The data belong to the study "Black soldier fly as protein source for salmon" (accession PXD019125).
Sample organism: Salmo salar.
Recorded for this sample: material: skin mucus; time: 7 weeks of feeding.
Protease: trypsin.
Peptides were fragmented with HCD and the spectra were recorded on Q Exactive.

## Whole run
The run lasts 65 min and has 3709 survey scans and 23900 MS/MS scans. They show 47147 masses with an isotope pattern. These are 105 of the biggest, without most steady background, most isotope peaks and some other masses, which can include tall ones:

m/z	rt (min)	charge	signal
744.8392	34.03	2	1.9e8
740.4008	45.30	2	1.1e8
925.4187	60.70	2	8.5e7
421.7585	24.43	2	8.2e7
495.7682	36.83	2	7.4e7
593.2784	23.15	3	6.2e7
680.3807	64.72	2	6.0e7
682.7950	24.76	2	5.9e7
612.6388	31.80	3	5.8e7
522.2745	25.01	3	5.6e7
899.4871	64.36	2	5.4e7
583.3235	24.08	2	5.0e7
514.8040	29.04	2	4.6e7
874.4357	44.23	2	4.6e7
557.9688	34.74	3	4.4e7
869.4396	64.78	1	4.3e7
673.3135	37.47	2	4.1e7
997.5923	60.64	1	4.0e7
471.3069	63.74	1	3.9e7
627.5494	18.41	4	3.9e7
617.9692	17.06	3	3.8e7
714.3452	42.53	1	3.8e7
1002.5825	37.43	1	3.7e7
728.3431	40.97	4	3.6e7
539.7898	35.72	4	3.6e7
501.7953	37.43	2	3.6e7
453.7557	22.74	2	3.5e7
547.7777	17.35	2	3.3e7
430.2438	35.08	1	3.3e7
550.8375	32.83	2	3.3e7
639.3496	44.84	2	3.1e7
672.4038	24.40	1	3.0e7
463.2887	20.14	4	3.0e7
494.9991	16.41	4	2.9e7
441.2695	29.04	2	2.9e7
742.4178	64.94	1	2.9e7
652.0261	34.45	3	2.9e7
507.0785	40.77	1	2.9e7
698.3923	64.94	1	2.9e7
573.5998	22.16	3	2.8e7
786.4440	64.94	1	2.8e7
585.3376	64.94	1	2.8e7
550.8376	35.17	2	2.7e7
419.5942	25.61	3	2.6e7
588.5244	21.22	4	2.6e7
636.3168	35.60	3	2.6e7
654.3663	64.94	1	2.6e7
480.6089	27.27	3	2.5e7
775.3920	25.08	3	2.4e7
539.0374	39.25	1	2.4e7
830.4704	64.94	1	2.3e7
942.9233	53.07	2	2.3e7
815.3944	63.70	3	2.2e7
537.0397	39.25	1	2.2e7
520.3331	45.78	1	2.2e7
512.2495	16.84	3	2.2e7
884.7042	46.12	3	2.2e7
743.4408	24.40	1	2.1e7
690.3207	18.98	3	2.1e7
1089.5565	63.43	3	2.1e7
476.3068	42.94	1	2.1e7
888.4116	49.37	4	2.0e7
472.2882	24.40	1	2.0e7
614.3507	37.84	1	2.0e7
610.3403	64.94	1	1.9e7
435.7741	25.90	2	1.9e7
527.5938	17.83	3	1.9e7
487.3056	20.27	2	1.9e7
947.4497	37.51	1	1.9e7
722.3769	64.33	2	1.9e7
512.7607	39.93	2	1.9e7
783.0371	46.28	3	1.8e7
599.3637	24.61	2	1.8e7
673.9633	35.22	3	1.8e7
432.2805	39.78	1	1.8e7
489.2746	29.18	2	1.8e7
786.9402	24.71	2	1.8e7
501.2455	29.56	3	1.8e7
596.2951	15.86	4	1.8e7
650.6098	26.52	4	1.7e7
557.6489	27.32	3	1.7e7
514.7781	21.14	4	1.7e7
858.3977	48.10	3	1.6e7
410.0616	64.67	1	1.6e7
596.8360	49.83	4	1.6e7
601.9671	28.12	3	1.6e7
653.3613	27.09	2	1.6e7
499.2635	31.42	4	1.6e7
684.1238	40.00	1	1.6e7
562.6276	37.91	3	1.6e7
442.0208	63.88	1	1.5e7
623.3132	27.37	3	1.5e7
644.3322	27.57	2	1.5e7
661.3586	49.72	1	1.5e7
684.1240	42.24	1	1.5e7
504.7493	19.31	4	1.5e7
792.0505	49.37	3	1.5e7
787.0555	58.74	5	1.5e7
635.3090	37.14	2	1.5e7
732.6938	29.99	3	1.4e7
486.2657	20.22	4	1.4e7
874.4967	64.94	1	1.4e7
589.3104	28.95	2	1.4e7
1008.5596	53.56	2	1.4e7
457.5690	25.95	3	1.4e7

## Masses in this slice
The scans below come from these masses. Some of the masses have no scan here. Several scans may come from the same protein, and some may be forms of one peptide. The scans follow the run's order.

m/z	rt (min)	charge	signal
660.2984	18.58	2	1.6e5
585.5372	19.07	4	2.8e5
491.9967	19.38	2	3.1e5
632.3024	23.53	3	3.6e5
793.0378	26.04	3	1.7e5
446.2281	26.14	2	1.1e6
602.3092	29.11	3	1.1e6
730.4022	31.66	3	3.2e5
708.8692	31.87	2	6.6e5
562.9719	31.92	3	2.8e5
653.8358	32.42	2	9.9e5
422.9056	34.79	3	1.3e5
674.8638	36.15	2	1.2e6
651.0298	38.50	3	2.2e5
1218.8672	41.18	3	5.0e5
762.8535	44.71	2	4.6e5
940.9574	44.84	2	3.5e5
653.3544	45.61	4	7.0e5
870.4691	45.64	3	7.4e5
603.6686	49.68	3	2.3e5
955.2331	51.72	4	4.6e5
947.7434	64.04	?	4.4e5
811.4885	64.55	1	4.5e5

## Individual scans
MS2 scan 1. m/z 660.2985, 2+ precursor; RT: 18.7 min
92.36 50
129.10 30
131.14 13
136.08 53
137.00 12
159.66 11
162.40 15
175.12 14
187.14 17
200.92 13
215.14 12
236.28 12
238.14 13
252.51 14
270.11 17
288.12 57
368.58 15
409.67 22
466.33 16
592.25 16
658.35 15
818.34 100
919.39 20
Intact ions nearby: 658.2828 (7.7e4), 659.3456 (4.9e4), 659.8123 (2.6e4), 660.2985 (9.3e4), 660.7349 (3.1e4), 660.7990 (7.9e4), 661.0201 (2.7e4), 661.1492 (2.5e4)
Top candidate: ADTLTPEEC[+57.0215]QR
Conf.: high, 99%
Protein: Septin (LOC106582140, A0A1S3NYN7)
Interpreted peaks:
92.36 50 n/a
129.10 30 n/a
131.14 13 n/a
136.08 53 n/a
137.00 12 n/a
159.66 11 n/a
162.40 15 n/a
175.12 14 y_1
187.14 17 internal TL-CO
200.92 13 n/a
215.14 12 internal TL
236.28 12 n/a
238.14 13 n/a
252.51 14 n/a
270.11 17 b_3-H2O
288.12 57 b_3
368.58 15 n/a
409.67 22 y_6^2
466.33 16 n/a
592.25 16 y_4
658.35 15 n/a
818.34 100 y_6
919.39 20 y_7

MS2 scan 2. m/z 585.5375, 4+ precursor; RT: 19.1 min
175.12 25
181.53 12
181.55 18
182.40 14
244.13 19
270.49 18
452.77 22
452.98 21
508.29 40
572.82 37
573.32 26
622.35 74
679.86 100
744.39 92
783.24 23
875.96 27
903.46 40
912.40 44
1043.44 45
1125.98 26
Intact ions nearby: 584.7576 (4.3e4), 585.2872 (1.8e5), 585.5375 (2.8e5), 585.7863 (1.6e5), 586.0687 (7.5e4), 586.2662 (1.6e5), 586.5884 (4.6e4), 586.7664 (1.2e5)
Top candidate: MDKSAGNFEDVEKPRPAYQR with an M+1 precursor
Conf.: fairly high, 90%
Protein: Src substrate cortactin-like isoform X1 (LOC106587066, A0A1S3PS18)
Interpreted peaks:
175.12 25 y_1
181.53 12 n/a
181.55 18 n/a
182.40 14 n/a
244.13 19 internal DK
270.49 18 n/a
452.77 22 n/a
452.98 21 n/a
508.29 40 y_8^2
572.82 37 y_9^2
573.32 26 n/a
622.35 74 y_10^2
679.86 100 y_11^2
744.39 92 y_12^2
783.24 23 n/a
875.96 27 n/a
903.46 40 y_15^2
912.40 44 n/a
1043.44 45 n/a
1125.98 26 n/a

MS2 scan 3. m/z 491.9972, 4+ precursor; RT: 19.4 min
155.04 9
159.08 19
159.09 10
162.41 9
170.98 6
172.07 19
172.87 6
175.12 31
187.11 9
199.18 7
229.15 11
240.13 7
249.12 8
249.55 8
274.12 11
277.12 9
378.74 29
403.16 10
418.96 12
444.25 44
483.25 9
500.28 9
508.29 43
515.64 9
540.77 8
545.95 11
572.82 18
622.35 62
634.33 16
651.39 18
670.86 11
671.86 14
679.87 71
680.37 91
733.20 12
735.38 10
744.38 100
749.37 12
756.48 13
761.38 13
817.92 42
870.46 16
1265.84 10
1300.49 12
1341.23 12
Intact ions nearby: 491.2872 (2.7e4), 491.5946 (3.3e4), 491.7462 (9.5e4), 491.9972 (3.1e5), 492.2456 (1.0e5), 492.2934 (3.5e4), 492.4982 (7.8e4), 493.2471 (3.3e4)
Top candidate: SAGNFEDVEKPRPAYQR with an M+1 precursor
Conf.: high, 99%
Protein: Src substrate cortactin-like isoform X1 (LOC106587066, A0A1S3PS18)
Interpreted peaks:
155.04 9 n/a
159.08 19 b_2
159.09 10 n/a
162.41 9 n/a
170.98 6 n/a
172.07 19 internal GN
172.87 6 n/a
175.12 31 y_1
187.11 9 n/a
199.18 7 n/a
229.15 11 n/a
240.13 7 n/a
249.12 8 internal FE-CO
249.55 8 n/a
274.12 11 n/a
277.12 9 internal FE
378.74 29 n/a
403.16 10 n/a
418.96 12 n/a
444.25 44 y_7^2
483.25 9 n/a
500.28 9 n/a
508.29 43 y_8^2
515.64 9 n/a
540.77 8 n/a
545.95 11 n/a
572.82 18 y_9^2
622.35 62 y_10^2
634.33 16 y_5
651.39 18 n/a
670.86 11 y_11-H2O^2
671.86 14 n/a
679.87 71 y_11^2
680.37 91 y_11^2+i
733.20 12 n/a
735.38 10 y_12-H2O^2
744.38 100 y_12^2
749.37 12 n/a
756.48 13 n/a
761.38 13 n/a
817.92 42 y_13^2
870.46 16 y_7-NH3
1265.84 10 n/a
1300.49 12 n/a
1341.23 12 n/a

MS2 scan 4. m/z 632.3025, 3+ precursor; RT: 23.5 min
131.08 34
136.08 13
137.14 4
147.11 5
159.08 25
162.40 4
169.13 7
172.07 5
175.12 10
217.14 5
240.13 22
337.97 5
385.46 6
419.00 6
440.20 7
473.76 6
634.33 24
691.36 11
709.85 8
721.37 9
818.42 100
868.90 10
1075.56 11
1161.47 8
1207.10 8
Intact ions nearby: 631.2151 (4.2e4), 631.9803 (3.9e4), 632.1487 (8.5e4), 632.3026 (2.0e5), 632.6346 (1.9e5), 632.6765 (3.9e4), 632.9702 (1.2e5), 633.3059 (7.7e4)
Top candidate: SAGNFEDVEKPSPAYQR
Conf.: high, 99%
Protein: a variant or close relative of Src substrate cortactin-like isoform X1 (LOC106587066, A0A1S3PS18)
Interpreted peaks:
131.08 34 a_2
136.08 13 immonium Y
137.14 4 n/a
147.11 5 n/a
159.08 25 b_2
162.40 4 n/a
169.13 7 n/a
172.07 5 internal GN
175.12 10 y_1
217.14 5 n/a
240.13 22 n/a
337.97 5 n/a
385.46 6 n/a
419.00 6 n/a
440.20 7 n/a
473.76 6 y_8^2
634.33 24 y_5
691.36 11 n/a
709.85 8 y_12^2
721.37 9 y_6
818.42 100 y_7
868.90 10 y_15^2
1075.56 11 y_9
1161.47 8 n/a
1207.10 8 n/a

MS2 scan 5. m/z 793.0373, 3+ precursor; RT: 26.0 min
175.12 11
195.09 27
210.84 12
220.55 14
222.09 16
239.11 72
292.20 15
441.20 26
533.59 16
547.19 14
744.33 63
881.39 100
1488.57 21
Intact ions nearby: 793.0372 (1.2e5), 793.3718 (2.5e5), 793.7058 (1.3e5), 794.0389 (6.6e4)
Top candidate: THMQDLKDVTNNVHYENYR
Conf.: low, 60%
Runners-up: another sequence or form - low, 40%
Protein: Septin (LOC106582140, A0A1S3NYN7), if the peptide is right
Interpreted peaks:
175.12 11 y_1
195.09 27 n/a
210.84 12 n/a
220.55 14 n/a
222.09 16 n/a
239.11 72 b_2
292.20 15 n/a
441.20 26 y_6^2
533.59 16 n/a
547.19 14 n/a
744.33 63 y_5
881.39 100 y_6
1488.57 21 n/a

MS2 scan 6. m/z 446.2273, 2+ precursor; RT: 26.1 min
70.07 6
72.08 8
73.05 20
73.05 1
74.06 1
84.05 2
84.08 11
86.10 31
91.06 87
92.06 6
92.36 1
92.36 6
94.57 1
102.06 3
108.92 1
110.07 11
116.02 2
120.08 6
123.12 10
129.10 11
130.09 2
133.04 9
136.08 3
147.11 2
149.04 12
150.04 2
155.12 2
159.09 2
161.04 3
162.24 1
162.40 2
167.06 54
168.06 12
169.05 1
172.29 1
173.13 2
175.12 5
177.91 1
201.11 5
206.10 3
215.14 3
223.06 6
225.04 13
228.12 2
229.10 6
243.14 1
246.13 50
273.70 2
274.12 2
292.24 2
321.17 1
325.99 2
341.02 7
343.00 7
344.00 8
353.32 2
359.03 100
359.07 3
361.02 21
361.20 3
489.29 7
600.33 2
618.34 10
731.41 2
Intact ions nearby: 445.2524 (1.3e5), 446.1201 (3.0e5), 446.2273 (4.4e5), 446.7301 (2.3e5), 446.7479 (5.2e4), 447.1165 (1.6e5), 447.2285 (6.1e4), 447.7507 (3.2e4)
Top candidate: unknown

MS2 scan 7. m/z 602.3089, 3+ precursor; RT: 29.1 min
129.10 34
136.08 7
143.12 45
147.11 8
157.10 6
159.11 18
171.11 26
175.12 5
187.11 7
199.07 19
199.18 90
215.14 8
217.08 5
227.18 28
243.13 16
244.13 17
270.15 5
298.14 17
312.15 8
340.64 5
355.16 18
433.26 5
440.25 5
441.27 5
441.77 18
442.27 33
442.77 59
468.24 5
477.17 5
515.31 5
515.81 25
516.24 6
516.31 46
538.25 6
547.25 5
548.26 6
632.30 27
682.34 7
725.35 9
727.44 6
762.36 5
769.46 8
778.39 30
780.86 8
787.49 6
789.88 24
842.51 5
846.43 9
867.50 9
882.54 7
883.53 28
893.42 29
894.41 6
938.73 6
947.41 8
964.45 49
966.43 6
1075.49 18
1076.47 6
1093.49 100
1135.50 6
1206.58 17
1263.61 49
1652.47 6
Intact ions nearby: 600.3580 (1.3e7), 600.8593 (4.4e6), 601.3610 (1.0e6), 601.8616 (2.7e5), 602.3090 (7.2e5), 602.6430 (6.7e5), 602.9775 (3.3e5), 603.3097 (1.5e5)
Top candidate: ILESVGIEADNTRMEK
Conf.: high, 99%
Protein: Large ribosomal subunit protein P2 (LOC106587490, A0A1S3PW10)
Interpreted peaks:
129.10 34 y_1-H2O
136.08 7 n/a
143.12 45 internal GI-CO
147.11 8 y_1
157.10 6 internal VG
159.11 18 internal SV-CO
171.11 26 internal GI
175.12 5 n/a
187.11 7 internal SV
199.07 19 internal ES-H2O
199.18 90 a_2
215.14 8 internal LE-CO
217.08 5 internal ES
227.18 28 b_2
243.13 16 internal LE
244.13 17 internal SVG
270.15 5 n/a
298.14 17 n/a
312.15 8 n/a
340.64 5 n/a
355.16 18 n/a
433.26 5 n/a
440.25 5 n/a
441.27 5 n/a
441.77 18 n/a
442.27 33 n/a
442.77 59 n/a
468.24 5 n/a
477.17 5 n/a
515.31 5 n/a
515.81 25 n/a
516.24 6 n/a
516.31 46 n/a
538.25 6 y_9-H2O^2
547.25 5 y_9^2
548.26 6 n/a
632.30 27 y_11^2
682.34 7 n/a
725.35 9 y_13^2
727.44 6 n/a
762.36 5 n/a
769.46 8 n/a
778.39 30 y_6
780.86 8 y_14-H2O^2
787.49 6 n/a
789.88 24 y_14^2
842.51 5 n/a
846.43 9 y_15^2
867.50 9 n/a
882.54 7 n/a
883.53 28 n/a
893.42 29 y_7
894.41 6 n/a
938.73 6 n/a
947.41 8 y_8-NH3
964.45 49 y_8
966.43 6 n/a
1075.49 18 y_9-H2O
1076.47 6 y_9-NH3
1093.49 100 y_9
1135.50 6 n/a
1206.58 17 y_10
1263.61 49 y_11
1652.47 6 n/a

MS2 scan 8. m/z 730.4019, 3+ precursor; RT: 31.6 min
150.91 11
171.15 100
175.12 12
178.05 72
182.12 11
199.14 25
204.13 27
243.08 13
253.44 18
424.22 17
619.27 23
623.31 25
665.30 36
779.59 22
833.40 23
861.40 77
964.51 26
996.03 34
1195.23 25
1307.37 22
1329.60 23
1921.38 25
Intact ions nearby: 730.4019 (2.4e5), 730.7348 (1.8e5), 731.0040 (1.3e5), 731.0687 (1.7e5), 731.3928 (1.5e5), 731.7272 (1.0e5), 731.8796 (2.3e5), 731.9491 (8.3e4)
Top candidate: VVTELRGKNVEEVIAQGYGK
Conf.: fairly high, 90%
Protein: a variant or close relative of Large ribosomal subunit protein P2 (LOC106587490, A0A1S3PW10)
Interpreted peaks:
150.91 11 n/a
171.15 100 a_2
175.12 12 n/a
178.05 72 n/a
182.12 11 n/a
199.14 25 b_2
204.13 27 y_2
243.08 13 n/a
253.44 18 n/a
424.22 17 y_4
619.27 23 n/a
623.31 25 y_6
665.30 36 n/a
779.59 22 n/a
833.40 23 n/a
861.40 77 n/a
964.51 26 y_9
996.03 34 y_18^2
1195.23 25 n/a
1307.37 22 n/a
1329.60 23 n/a
1921.38 25 n/a

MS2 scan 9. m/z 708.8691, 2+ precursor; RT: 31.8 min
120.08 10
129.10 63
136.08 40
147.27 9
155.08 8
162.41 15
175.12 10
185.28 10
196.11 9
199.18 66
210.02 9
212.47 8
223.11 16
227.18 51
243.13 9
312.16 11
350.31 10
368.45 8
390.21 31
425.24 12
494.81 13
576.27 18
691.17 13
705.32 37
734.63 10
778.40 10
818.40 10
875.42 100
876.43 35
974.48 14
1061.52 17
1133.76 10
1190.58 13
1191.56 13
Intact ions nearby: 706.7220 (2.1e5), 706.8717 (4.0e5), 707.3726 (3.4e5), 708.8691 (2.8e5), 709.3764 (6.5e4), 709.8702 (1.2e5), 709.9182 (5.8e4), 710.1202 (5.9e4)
Against scan 7, this peptide measures about 388.18 Da lighter. Shared peaks include scan 7's b_2. Shifted by that mass: scan 7's y_6 to 390.21 (y_3 here), y_8 to 576.27 (y_5 here), y_9 to 705.32 (y_6 here), y_10 to 818.40 (y_7 here), y_11 to 875.42 (y_8 here).
Top candidate: ILESVGIEADNTR
Conf.: high, 99%
Protein: Large ribosomal subunit protein P2 (LOC106587490, A0A1S3PW10)
Interpreted peaks:
120.08 10 n/a
129.10 63 n/a
136.08 40 n/a
147.27 9 n/a
155.08 8 n/a
162.41 15 n/a
175.12 10 y_1
185.28 10 n/a
196.11 9 n/a
199.18 66 a_2
210.02 9 n/a
212.47 8 n/a
223.11 16 n/a
227.18 51 b_2
243.13 9 internal LE
312.16 11 n/a
350.31 10 n/a
368.45 8 n/a
390.21 31 y_3
425.24 12 b_4-H2O
494.81 13 n/a
576.27 18 y_5
691.17 13 n/a
705.32 37 y_6
734.63 10 n/a
778.40 10 n/a
818.40 10 y_7
875.42 100 y_8
876.43 35 n/a
974.48 14 y_9
1061.52 17 y_10
1133.76 10 n/a
1190.58 13 y_11
1191.56 13 n/a

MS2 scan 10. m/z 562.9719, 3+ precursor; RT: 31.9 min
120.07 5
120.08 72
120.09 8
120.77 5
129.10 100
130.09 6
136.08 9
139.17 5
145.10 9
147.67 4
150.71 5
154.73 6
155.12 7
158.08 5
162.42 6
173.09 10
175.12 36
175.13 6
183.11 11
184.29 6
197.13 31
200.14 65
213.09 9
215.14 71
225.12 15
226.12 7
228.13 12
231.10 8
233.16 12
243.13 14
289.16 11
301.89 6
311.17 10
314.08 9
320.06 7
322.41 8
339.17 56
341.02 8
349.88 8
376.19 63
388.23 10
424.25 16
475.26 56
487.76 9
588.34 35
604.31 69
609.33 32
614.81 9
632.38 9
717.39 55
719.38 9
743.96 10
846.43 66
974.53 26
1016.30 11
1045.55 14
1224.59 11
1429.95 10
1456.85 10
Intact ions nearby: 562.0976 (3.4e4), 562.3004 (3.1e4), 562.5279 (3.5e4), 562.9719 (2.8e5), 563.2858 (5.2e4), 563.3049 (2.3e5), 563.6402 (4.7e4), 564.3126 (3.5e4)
Top candidate: ELNITAAKEIEVGGSR
Conf.: high, 99%
Protein: 40S ribosomal protein S7 (RS7, C0H7D8)
Interpreted peaks:
120.07 5 n/a
120.08 72 n/a
120.09 8 n/a
120.77 5 n/a
129.10 100 n/a
130.09 6 n/a
136.08 9 n/a
139.17 5 n/a
145.10 9 internal TA-CO
147.67 4 n/a
150.71 5 n/a
154.73 6 n/a
155.12 7 n/a
158.08 5 n/a
162.42 6 n/a
173.09 10 internal TA
175.12 36 y_1
175.13 6 n/a
183.11 11 n/a
184.29 6 n/a
197.13 31 n/a
200.14 65 internal AK
213.09 9 n/a
215.14 71 a_2
225.12 15 b_2-H2O
226.12 7 n/a
228.13 12 internal LN
231.10 8 n/a
233.16 12 n/a
243.13 14 b_2
289.16 11 n/a
301.89 6 n/a
311.17 10 n/a
314.08 9 n/a
320.06 7 n/a
322.41 8 n/a
339.17 56 b_3-H2O
341.02 8 n/a
349.88 8 n/a
376.19 63 y_4
388.23 10 n/a
424.25 16 n/a
475.26 56 y_5
487.76 9 y_9^2
588.34 35 n/a
604.31 69 y_6
609.33 32 y_12^2
614.81 9 n/a
632.38 9 n/a
717.39 55 y_7
719.38 9 n/a
743.96 10 n/a
846.43 66 y_8
974.53 26 y_9
1016.30 11 n/a
1045.55 14 y_10
1224.59 11 n/a
1429.95 10 n/a
1456.85 10 n/a

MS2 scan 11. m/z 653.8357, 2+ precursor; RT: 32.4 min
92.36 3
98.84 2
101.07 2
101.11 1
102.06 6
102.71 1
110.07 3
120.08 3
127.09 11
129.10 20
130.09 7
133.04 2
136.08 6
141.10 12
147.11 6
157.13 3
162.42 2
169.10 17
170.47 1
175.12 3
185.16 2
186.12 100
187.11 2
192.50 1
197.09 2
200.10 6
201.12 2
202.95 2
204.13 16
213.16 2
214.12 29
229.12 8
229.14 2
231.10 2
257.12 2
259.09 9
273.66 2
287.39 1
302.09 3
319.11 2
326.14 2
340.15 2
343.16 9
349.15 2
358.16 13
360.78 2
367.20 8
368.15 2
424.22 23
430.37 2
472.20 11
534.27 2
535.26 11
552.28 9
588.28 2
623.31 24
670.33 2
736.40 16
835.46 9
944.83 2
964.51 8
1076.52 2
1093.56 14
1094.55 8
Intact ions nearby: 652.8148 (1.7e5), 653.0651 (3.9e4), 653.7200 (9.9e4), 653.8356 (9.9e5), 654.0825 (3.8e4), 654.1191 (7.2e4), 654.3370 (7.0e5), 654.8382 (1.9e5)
Relative to scan 8, this peptide measures about 882.53 Da lighter. Shared peaks include scan 8's y_2, y_4, y_6 and y_9.
Top candidate: NVEEVIAQGYGK
Conf.: high, 99%
Protein: Large ribosomal subunit protein P2 (LOC106587490, A0A1S3PW10)
Interpreted peaks:
92.36 3 n/a
98.84 2 n/a
101.07 2 immonium Q
101.11 1 n/a
102.06 6 immonium E
102.71 1 n/a
110.07 3 n/a
120.08 3 n/a
127.09 11 n/a
129.10 20 y_1-H2O
130.09 7 y_1-NH3
133.04 2 n/a
136.08 6 immonium Y
141.10 12 n/a
147.11 6 y_1
157.13 3 n/a
162.42 2 n/a
169.10 17 n/a
170.47 1 n/a
175.12 3 n/a
185.16 2 internal VI-CO
186.12 100 a_2
187.11 2 y_2-NH3
192.50 1 n/a
197.09 2 b_2-NH3
200.10 6 internal AQ
201.12 2 internal VE-CO
202.95 2 n/a
204.13 16 y_2
213.16 2 internal VI
214.12 29 b_2
229.12 8 internal VE
229.14 2 n/a
231.10 2 internal EE-CO
257.12 2 internal AQG
259.09 9 internal EE
273.66 2 n/a
287.39 1 n/a
302.09 3 n/a
319.11 2 n/a
326.14 2 b_3-NH3
340.15 2 n/a
343.16 9 b_3
349.15 2 internal QGY
358.16 13 internal VEE
360.78 2 n/a
367.20 8 y_3
368.15 2 n/a
424.22 23 y_4
430.37 2 n/a
472.20 11 b_4
534.27 2 n/a
535.26 11 y_5-NH3
552.28 9 y_5
588.28 2 n/a
623.31 24 y_6
670.33 2 n/a
736.40 16 y_7
835.46 9 y_8
944.83 2 n/a
964.51 8 y_9
1076.52 2 y_10-NH3
1093.56 14 y_10
1094.55 8 n/a

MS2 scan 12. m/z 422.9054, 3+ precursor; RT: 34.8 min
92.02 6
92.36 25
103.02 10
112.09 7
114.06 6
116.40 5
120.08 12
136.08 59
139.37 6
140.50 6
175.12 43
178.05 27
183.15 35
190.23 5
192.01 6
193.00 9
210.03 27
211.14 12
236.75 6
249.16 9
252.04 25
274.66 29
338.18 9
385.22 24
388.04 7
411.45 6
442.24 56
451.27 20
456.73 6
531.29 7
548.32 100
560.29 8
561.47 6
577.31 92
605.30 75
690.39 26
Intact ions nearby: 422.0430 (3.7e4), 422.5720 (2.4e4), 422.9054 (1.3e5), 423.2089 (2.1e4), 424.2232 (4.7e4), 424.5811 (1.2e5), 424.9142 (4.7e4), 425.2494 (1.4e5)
Top candidate: RIDGYLPLYR with an M+1 precursor
Conf.: high, 99%
Protein: Uncharacterized protein (LOC106611397, A0A1S3SRS5)
Interpreted peaks:
92.02 6 n/a
92.36 25 n/a
103.02 10 n/a
112.09 7 immonium R-NH3
114.06 6 n/a
116.40 5 n/a
120.08 12 n/a
136.08 59 immonium Y
139.37 6 n/a
140.50 6 n/a
175.12 43 y_1
178.05 27 n/a
183.15 35 internal LP-CO
190.23 5 n/a
192.01 6 n/a
193.00 9 n/a
210.03 27 n/a
211.14 12 internal LP
236.75 6 n/a
249.16 9 n/a
252.04 25 n/a
274.66 29 y_4^2
338.18 9 y_2
385.22 24 b_3
388.04 7 n/a
411.45 6 n/a
442.24 56 b_4
451.27 20 y_3
456.73 6 n/a
531.29 7 y_4-NH3
548.32 100 y_4
560.29 8 n/a
561.47 6 n/a
577.31 92 a_5
605.30 75 b_5
690.39 26 n/a

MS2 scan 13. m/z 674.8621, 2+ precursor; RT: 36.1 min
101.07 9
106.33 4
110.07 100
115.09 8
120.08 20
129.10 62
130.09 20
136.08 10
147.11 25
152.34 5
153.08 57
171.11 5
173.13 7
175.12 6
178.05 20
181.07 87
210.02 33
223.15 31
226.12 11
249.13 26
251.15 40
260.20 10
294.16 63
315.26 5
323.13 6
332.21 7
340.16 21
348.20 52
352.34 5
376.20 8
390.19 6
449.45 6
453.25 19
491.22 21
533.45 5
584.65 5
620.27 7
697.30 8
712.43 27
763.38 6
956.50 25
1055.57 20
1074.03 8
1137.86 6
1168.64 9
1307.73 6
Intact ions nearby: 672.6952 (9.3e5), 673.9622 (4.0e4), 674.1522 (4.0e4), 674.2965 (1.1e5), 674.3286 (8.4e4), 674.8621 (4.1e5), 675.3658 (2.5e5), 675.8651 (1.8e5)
Top candidate: unidentified

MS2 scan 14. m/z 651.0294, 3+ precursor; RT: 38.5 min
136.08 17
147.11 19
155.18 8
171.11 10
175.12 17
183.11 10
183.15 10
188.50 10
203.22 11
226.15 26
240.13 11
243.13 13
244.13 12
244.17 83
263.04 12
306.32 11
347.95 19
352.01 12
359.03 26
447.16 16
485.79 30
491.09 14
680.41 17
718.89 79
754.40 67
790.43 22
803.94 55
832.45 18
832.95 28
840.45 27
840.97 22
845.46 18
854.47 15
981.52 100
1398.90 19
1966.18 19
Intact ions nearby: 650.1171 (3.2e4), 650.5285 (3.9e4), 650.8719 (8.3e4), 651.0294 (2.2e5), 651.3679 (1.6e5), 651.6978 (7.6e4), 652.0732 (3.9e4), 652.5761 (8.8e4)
Top candidate: RIPLAEWDARIDAVTPK
Conf.: fairly high, 90%
Protein: Cytochrome b-c1 complex subunit 1, mitochondrial (LOC106565806, A0A1S3LCZ9)
Interpreted peaks:
136.08 17 n/a
147.11 19 y_1
155.18 8 n/a
171.11 10 internal AV
175.12 17 b_3-H2O^2
183.11 10 n/a
183.15 10 n/a
188.50 10 n/a
203.22 11 n/a
226.15 26 y_2-H2O
240.13 11 n/a
243.13 13 n/a
244.13 12 n/a
244.17 83 y_2
263.04 12 n/a
306.32 11 n/a
347.95 19 n/a
352.01 12 n/a
359.03 26 n/a
447.16 16 n/a
485.79 30 y_9^2
491.09 14 n/a
680.41 17 b_6
718.89 79 b_12^2
754.40 67 b_13^2
790.43 22 n/a
803.94 55 b_14^2
832.45 18 y_15-H2O^2
832.95 28 y_15-NH3^2
840.45 27 n/a
840.97 22 n/a
845.46 18 b_15-H2O^2
854.47 15 b_15^2
981.52 100 b_8
1398.90 19 n/a
1966.18 19 n/a

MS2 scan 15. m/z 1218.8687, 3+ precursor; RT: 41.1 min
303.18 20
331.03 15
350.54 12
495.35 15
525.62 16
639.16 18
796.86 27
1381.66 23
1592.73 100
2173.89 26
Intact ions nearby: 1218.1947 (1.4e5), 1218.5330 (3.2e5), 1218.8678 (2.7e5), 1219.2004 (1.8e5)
Top candidate: AAAGQSVTVAVDDGGDDWETDPDFENDVSEKEQR with an M+2 precursor
Conf.: low, 60%
Runners-up: another sequence or form - low, 40%
Protein: Src substrate cortactin-like isoform X1 (LOC106587066, A0A1S3PS18), if the peptide is right
Interpreted peaks:
303.18 20 y_2
331.03 15 n/a
350.54 12 n/a
495.35 15 n/a
525.62 16 n/a
639.16 18 n/a
796.86 27 y_13^2
1381.66 23 n/a
1592.73 100 y_13
2173.89 26 n/a

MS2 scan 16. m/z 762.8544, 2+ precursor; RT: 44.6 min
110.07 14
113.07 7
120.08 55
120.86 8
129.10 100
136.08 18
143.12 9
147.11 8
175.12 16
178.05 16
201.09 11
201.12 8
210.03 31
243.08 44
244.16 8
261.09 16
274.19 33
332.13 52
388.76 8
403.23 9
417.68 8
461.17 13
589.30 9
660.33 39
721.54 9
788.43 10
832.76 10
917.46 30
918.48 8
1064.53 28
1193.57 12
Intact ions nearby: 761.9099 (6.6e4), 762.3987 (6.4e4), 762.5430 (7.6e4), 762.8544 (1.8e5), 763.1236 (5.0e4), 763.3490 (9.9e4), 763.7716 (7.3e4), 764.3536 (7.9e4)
Top candidate: [+42.0106]-SMAEFEKAADEVR
Conf.: high, 99%
Protein: Acyl-CoA-binding protein (ACBP, B5X5W4)
Interpreted peaks:
110.07 14 n/a
113.07 7 n/a
120.08 55 immonium F
120.86 8 n/a
129.10 100 n/a
136.08 18 n/a
143.12 9 n/a
147.11 8 n/a
175.12 16 y_1
178.05 16 n/a
201.09 11 internal AE
201.12 8 n/a
210.03 31 n/a
243.08 44 b_2-H2O
244.16 8 n/a
261.09 16 b_2
274.19 33 y_2
332.13 52 b_3
388.76 8 n/a
403.23 9 y_3
417.68 8 n/a
461.17 13 b_4
589.30 9 y_5
660.33 39 y_6
721.54 9 n/a
788.43 10 y_7
832.76 10 n/a
917.46 30 y_8
918.48 8 n/a
1064.53 28 y_9
1193.57 12 y_10

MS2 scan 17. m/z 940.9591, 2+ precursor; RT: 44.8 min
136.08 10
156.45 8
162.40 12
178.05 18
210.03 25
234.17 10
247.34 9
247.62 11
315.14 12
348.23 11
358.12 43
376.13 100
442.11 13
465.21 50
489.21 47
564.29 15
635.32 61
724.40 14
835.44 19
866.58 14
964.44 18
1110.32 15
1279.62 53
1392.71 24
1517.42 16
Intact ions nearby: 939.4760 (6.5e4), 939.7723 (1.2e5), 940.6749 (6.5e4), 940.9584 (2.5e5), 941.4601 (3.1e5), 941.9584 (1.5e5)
Top candidate: C[+57.0215]SQLLTDDITVAVSC[+57.0215]AK
Conf.: fairly high, 90%
Protein: lysozyme (LYSC2, B5XA65)
Interpreted peaks:
136.08 10 n/a
156.45 8 n/a
162.40 12 n/a
178.05 18 n/a
210.03 25 n/a
234.17 10 n/a
247.34 9 n/a
247.62 11 n/a
315.14 12 n/a
348.23 11 n/a
358.12 43 b_3-H2O
376.13 100 b_3
442.11 13 n/a
465.21 50 y_4
489.21 47 b_4
564.29 15 y_5
635.32 61 y_6
724.40 14 n/a
835.44 19 y_8
866.58 14 n/a
964.44 18 n/a
1110.32 15 n/a
1279.62 53 y_12
1392.71 24 y_13
1517.42 16 n/a

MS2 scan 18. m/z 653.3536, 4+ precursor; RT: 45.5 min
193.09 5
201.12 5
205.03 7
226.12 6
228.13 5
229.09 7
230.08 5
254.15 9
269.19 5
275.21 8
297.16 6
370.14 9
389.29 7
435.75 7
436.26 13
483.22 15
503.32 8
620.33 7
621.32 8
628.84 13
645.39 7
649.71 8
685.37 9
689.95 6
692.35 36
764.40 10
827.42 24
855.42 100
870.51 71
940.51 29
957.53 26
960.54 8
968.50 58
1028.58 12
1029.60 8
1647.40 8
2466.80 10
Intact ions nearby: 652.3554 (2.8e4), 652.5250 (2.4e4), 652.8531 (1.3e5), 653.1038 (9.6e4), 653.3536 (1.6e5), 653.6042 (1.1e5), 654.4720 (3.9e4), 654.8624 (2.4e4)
Top candidate: MRYVAAYLLSALGGNASPQAADIKK with an M+2 precursor
Conf.: high, 99%
Protein: Large ribosomal subunit protein P2 (LOC106587490, A0A1S3PW10)
Interpreted peaks:
193.09 5 n/a
201.12 5 internal LS
205.03 7 n/a
226.12 6 internal PQ
228.13 5 internal LGG
229.09 7 internal GGN
230.08 5 n/a
254.15 9 n/a
269.19 5 n/a
275.21 8 y_2
297.16 6 internal PQA
370.14 9 n/a
389.29 7 n/a
435.75 7 y_8^2
436.26 13 n/a
483.22 15 internal PQAAD
503.32 8 y_4
620.33 7 b_11^2
621.32 8 b_5
628.84 13 y_13^2
645.39 7 y_6
649.71 8 n/a
685.37 9 y_14^2
689.95 6 n/a
692.35 36 b_6
764.40 10 y_16^2
827.42 24 a_7
855.42 100 b_7
870.51 71 y_8
940.51 29 y_9-NH3
957.53 26 y_9
960.54 8 n/a
968.50 58 b_8
1028.58 12 y_10
1029.60 8 n/a
1647.40 8 n/a
2466.80 10 n/a

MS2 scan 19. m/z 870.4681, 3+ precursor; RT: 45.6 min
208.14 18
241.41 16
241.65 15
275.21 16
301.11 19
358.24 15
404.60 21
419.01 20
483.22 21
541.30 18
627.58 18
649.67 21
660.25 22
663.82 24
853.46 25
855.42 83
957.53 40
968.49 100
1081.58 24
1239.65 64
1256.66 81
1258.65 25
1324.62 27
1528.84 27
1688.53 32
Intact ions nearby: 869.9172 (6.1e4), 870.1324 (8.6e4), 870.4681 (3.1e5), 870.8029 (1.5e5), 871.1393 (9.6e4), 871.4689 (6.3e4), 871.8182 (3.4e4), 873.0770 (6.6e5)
Top candidate: MRYVAAYLLSALGGNASPQAADIKK with an M+1 precursor
Conf.: fairly high, 90%
Protein: Large ribosomal subunit protein P2 (LOC106587490, A0A1S3PW10)
Interpreted peaks:
208.14 18 n/a
241.41 16 n/a
241.65 15 n/a
275.21 16 y_2
301.11 19 n/a
358.24 15 n/a
404.60 21 n/a
419.01 20 n/a
483.22 21 internal PQAAD
541.30 18 b_9^2
627.58 18 n/a
649.67 21 n/a
660.25 22 n/a
663.82 24 n/a
853.46 25 n/a
855.42 83 b_7
957.53 40 y_9
968.49 100 b_8
1081.58 24 b_9
1239.65 64 b_11
1256.66 81 y_13
1258.65 25 n/a
1324.62 27 n/a
1528.84 27 n/a
1688.53 32 n/a

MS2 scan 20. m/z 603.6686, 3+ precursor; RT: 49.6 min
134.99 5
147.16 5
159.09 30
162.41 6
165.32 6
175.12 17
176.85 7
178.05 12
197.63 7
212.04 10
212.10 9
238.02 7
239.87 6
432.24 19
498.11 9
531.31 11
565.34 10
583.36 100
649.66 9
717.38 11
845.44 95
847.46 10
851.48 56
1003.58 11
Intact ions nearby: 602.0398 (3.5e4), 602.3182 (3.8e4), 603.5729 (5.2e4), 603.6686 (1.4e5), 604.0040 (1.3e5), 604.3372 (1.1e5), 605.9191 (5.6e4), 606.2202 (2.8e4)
Top candidate: RVVLDPNGIGAWVAWR
Conf.: fairly high, 90%
Protein: lysozyme (LYSC2, B5XA65)
Interpreted peaks:
134.99 5 n/a
147.16 5 n/a
159.09 30 immonium W
162.41 6 n/a
165.32 6 n/a
175.12 17 y_1
176.85 7 n/a
178.05 12 n/a
197.63 7 n/a
212.04 10 n/a
212.10 9 internal PN
238.02 7 n/a
239.87 6 n/a
432.24 19 y_3
498.11 9 n/a
531.31 11 y_4
565.34 10 b_5-H2O
583.36 100 b_5
649.66 9 n/a
717.38 11 y_5
845.44 95 y_7
847.46 10 n/a
851.48 56 b_8
1003.58 11 b_10-H2O

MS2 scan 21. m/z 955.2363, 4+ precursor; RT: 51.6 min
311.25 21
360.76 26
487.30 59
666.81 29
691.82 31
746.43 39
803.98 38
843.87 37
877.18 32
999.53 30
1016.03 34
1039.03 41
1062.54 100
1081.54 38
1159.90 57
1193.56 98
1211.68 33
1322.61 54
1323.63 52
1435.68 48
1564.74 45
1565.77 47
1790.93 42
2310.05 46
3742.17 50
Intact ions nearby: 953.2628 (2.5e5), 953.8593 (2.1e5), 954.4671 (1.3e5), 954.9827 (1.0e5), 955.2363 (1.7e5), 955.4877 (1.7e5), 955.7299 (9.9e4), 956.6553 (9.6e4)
Top candidate: IVKPNGEKPDEFESGISQALLELEMNSDMKAQLR with an M+1 precursor
Conf.: fairly high, 85%
Runners-up: IVKPN[+0.9840]GEKPDEFESGISQALLELEMNSDMKAQLR - very low, 5%
Protein: 40S ribosomal protein S7 (RS7, C0H7D8)
Interpreted peaks under the best match:
311.25 21 n/a
360.76 26 n/a
487.30 59 y_4
666.81 29 n/a
691.82 31 n/a
746.43 39 y_6
803.98 38 n/a
843.87 37 n/a
877.18 32 n/a
999.53 30 n/a
1016.03 34 n/a
1039.03 41 y_18^2
1062.54 100 y_9
1081.54 38 n/a
1159.90 57 n/a
1193.56 98 y_10
1211.68 33 n/a
1322.61 54 y_11
1323.63 52 n/a
1435.68 48 y_12
1564.74 45 y_13
1565.77 47 n/a
1790.93 42 y_15
2310.05 46 n/a
3742.17 50 n/a

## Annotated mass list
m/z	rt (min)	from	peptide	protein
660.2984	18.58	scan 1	ADTLTPEEC[+57.0215]QR	Septin (A0A1S3NYN7)
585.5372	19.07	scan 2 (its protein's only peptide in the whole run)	MDKSAGNFEDVEKPRPAYQR with an M+1 precursor	Src substrate cortactin-like isoform X1 (A0A1S3PS18) (rests on one peptide)
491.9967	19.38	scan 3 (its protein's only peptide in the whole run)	SAGNFEDVEKPRPAYQR with an M+1 precursor	Src substrate cortactin-like isoform X1 (A0A1S3PS18) (rests on one peptide)
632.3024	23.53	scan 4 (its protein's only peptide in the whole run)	SAGNFEDVEKPSPAYQR	a variant or close relative of Src substrate cortactin-like isoform X1 (A0A1S3PS18) (rests on one peptide)
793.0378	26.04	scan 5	THMQDLKDVTNNVHYENYR (uncertain)	Septin (A0A1S3NYN7), if the peptide is right
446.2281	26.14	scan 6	unlabelled	-
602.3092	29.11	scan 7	ILESVGIEADNTRMEK	Large ribosomal subunit protein P2 (A0A1S3PW10)
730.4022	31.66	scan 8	VVTELRGKNVEEVIAQGYGK	a variant or close relative of Large ribosomal subunit protein P2 (A0A1S3PW10)
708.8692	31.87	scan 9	ILESVGIEADNTR	Large ribosomal subunit protein P2 (A0A1S3PW10)
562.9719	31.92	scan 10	ELNITAAKEIEVGGSR	RS7
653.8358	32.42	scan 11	NVEEVIAQGYGK	Large ribosomal subunit protein P2 (A0A1S3PW10)
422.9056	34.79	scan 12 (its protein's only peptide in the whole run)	RIDGYLPLYR with an M+1 precursor	Uncharacterized protein (A0A1S3SRS5) (rests on one peptide)
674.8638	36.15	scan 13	unlabelled	-
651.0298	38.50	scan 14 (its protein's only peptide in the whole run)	RIPLAEWDARIDAVTPK	Cytochrome b-c1 complex subunit 1, mitochondrial (A0A1S3LCZ9) (rests on one peptide)
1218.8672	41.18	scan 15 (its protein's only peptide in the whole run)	AAAGQSVTVAVDDGGDDWETDPDFENDVSEKEQR with an M+2 precursor (uncertain)	Src substrate cortactin-like isoform X1 (A0A1S3PS18), if the peptide is right (rests on one peptide)
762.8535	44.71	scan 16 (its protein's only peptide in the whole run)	[+42.0106]-SMAEFEKAADEVR	ACBP (rests on one peptide)
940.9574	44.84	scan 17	C[+57.0215]SQLLTDDITVAVSC[+57.0215]AK	LYSC2
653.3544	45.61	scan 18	MRYVAAYLLSALGGNASPQAADIKK with an M+2 precursor	Large ribosomal subunit protein P2 (A0A1S3PW10)
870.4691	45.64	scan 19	MRYVAAYLLSALGGNASPQAADIKK with an M+1 precursor	Large ribosomal subunit protein P2 (A0A1S3PW10)
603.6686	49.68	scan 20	RVVLDPNGIGAWVAWR	LYSC2
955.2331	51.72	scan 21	IVKPNGEKPDEFESGISQALLELEMNSDMKAQLR with an M+1 precursor	RS7
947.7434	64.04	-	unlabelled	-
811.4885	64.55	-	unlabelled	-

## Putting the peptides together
- Scans 2, 3 and 4: 3 peptides of Src substrate cortactin-like isoform X1 (LOC106587066, A0A1S3PS18) or of its close relatives. Scan 15 may belong here too.
- Scans 7, 8, 9, 11, 18 and 19: 5 peptides of Large ribosomal subunit protein P2 (LOC106587490, A0A1S3PW10) or of its close relatives.
- Scans 10 and 21: 2 peptides of 40S ribosomal protein S7 (RS7, C0H7D8). These scans cover residues 8-57 of its 201 residues.
- Scans 17 and 20: 2 peptides of lysozyme (LYSC2, B5XA65). These scans cover residues 95-127 of its 144 residues.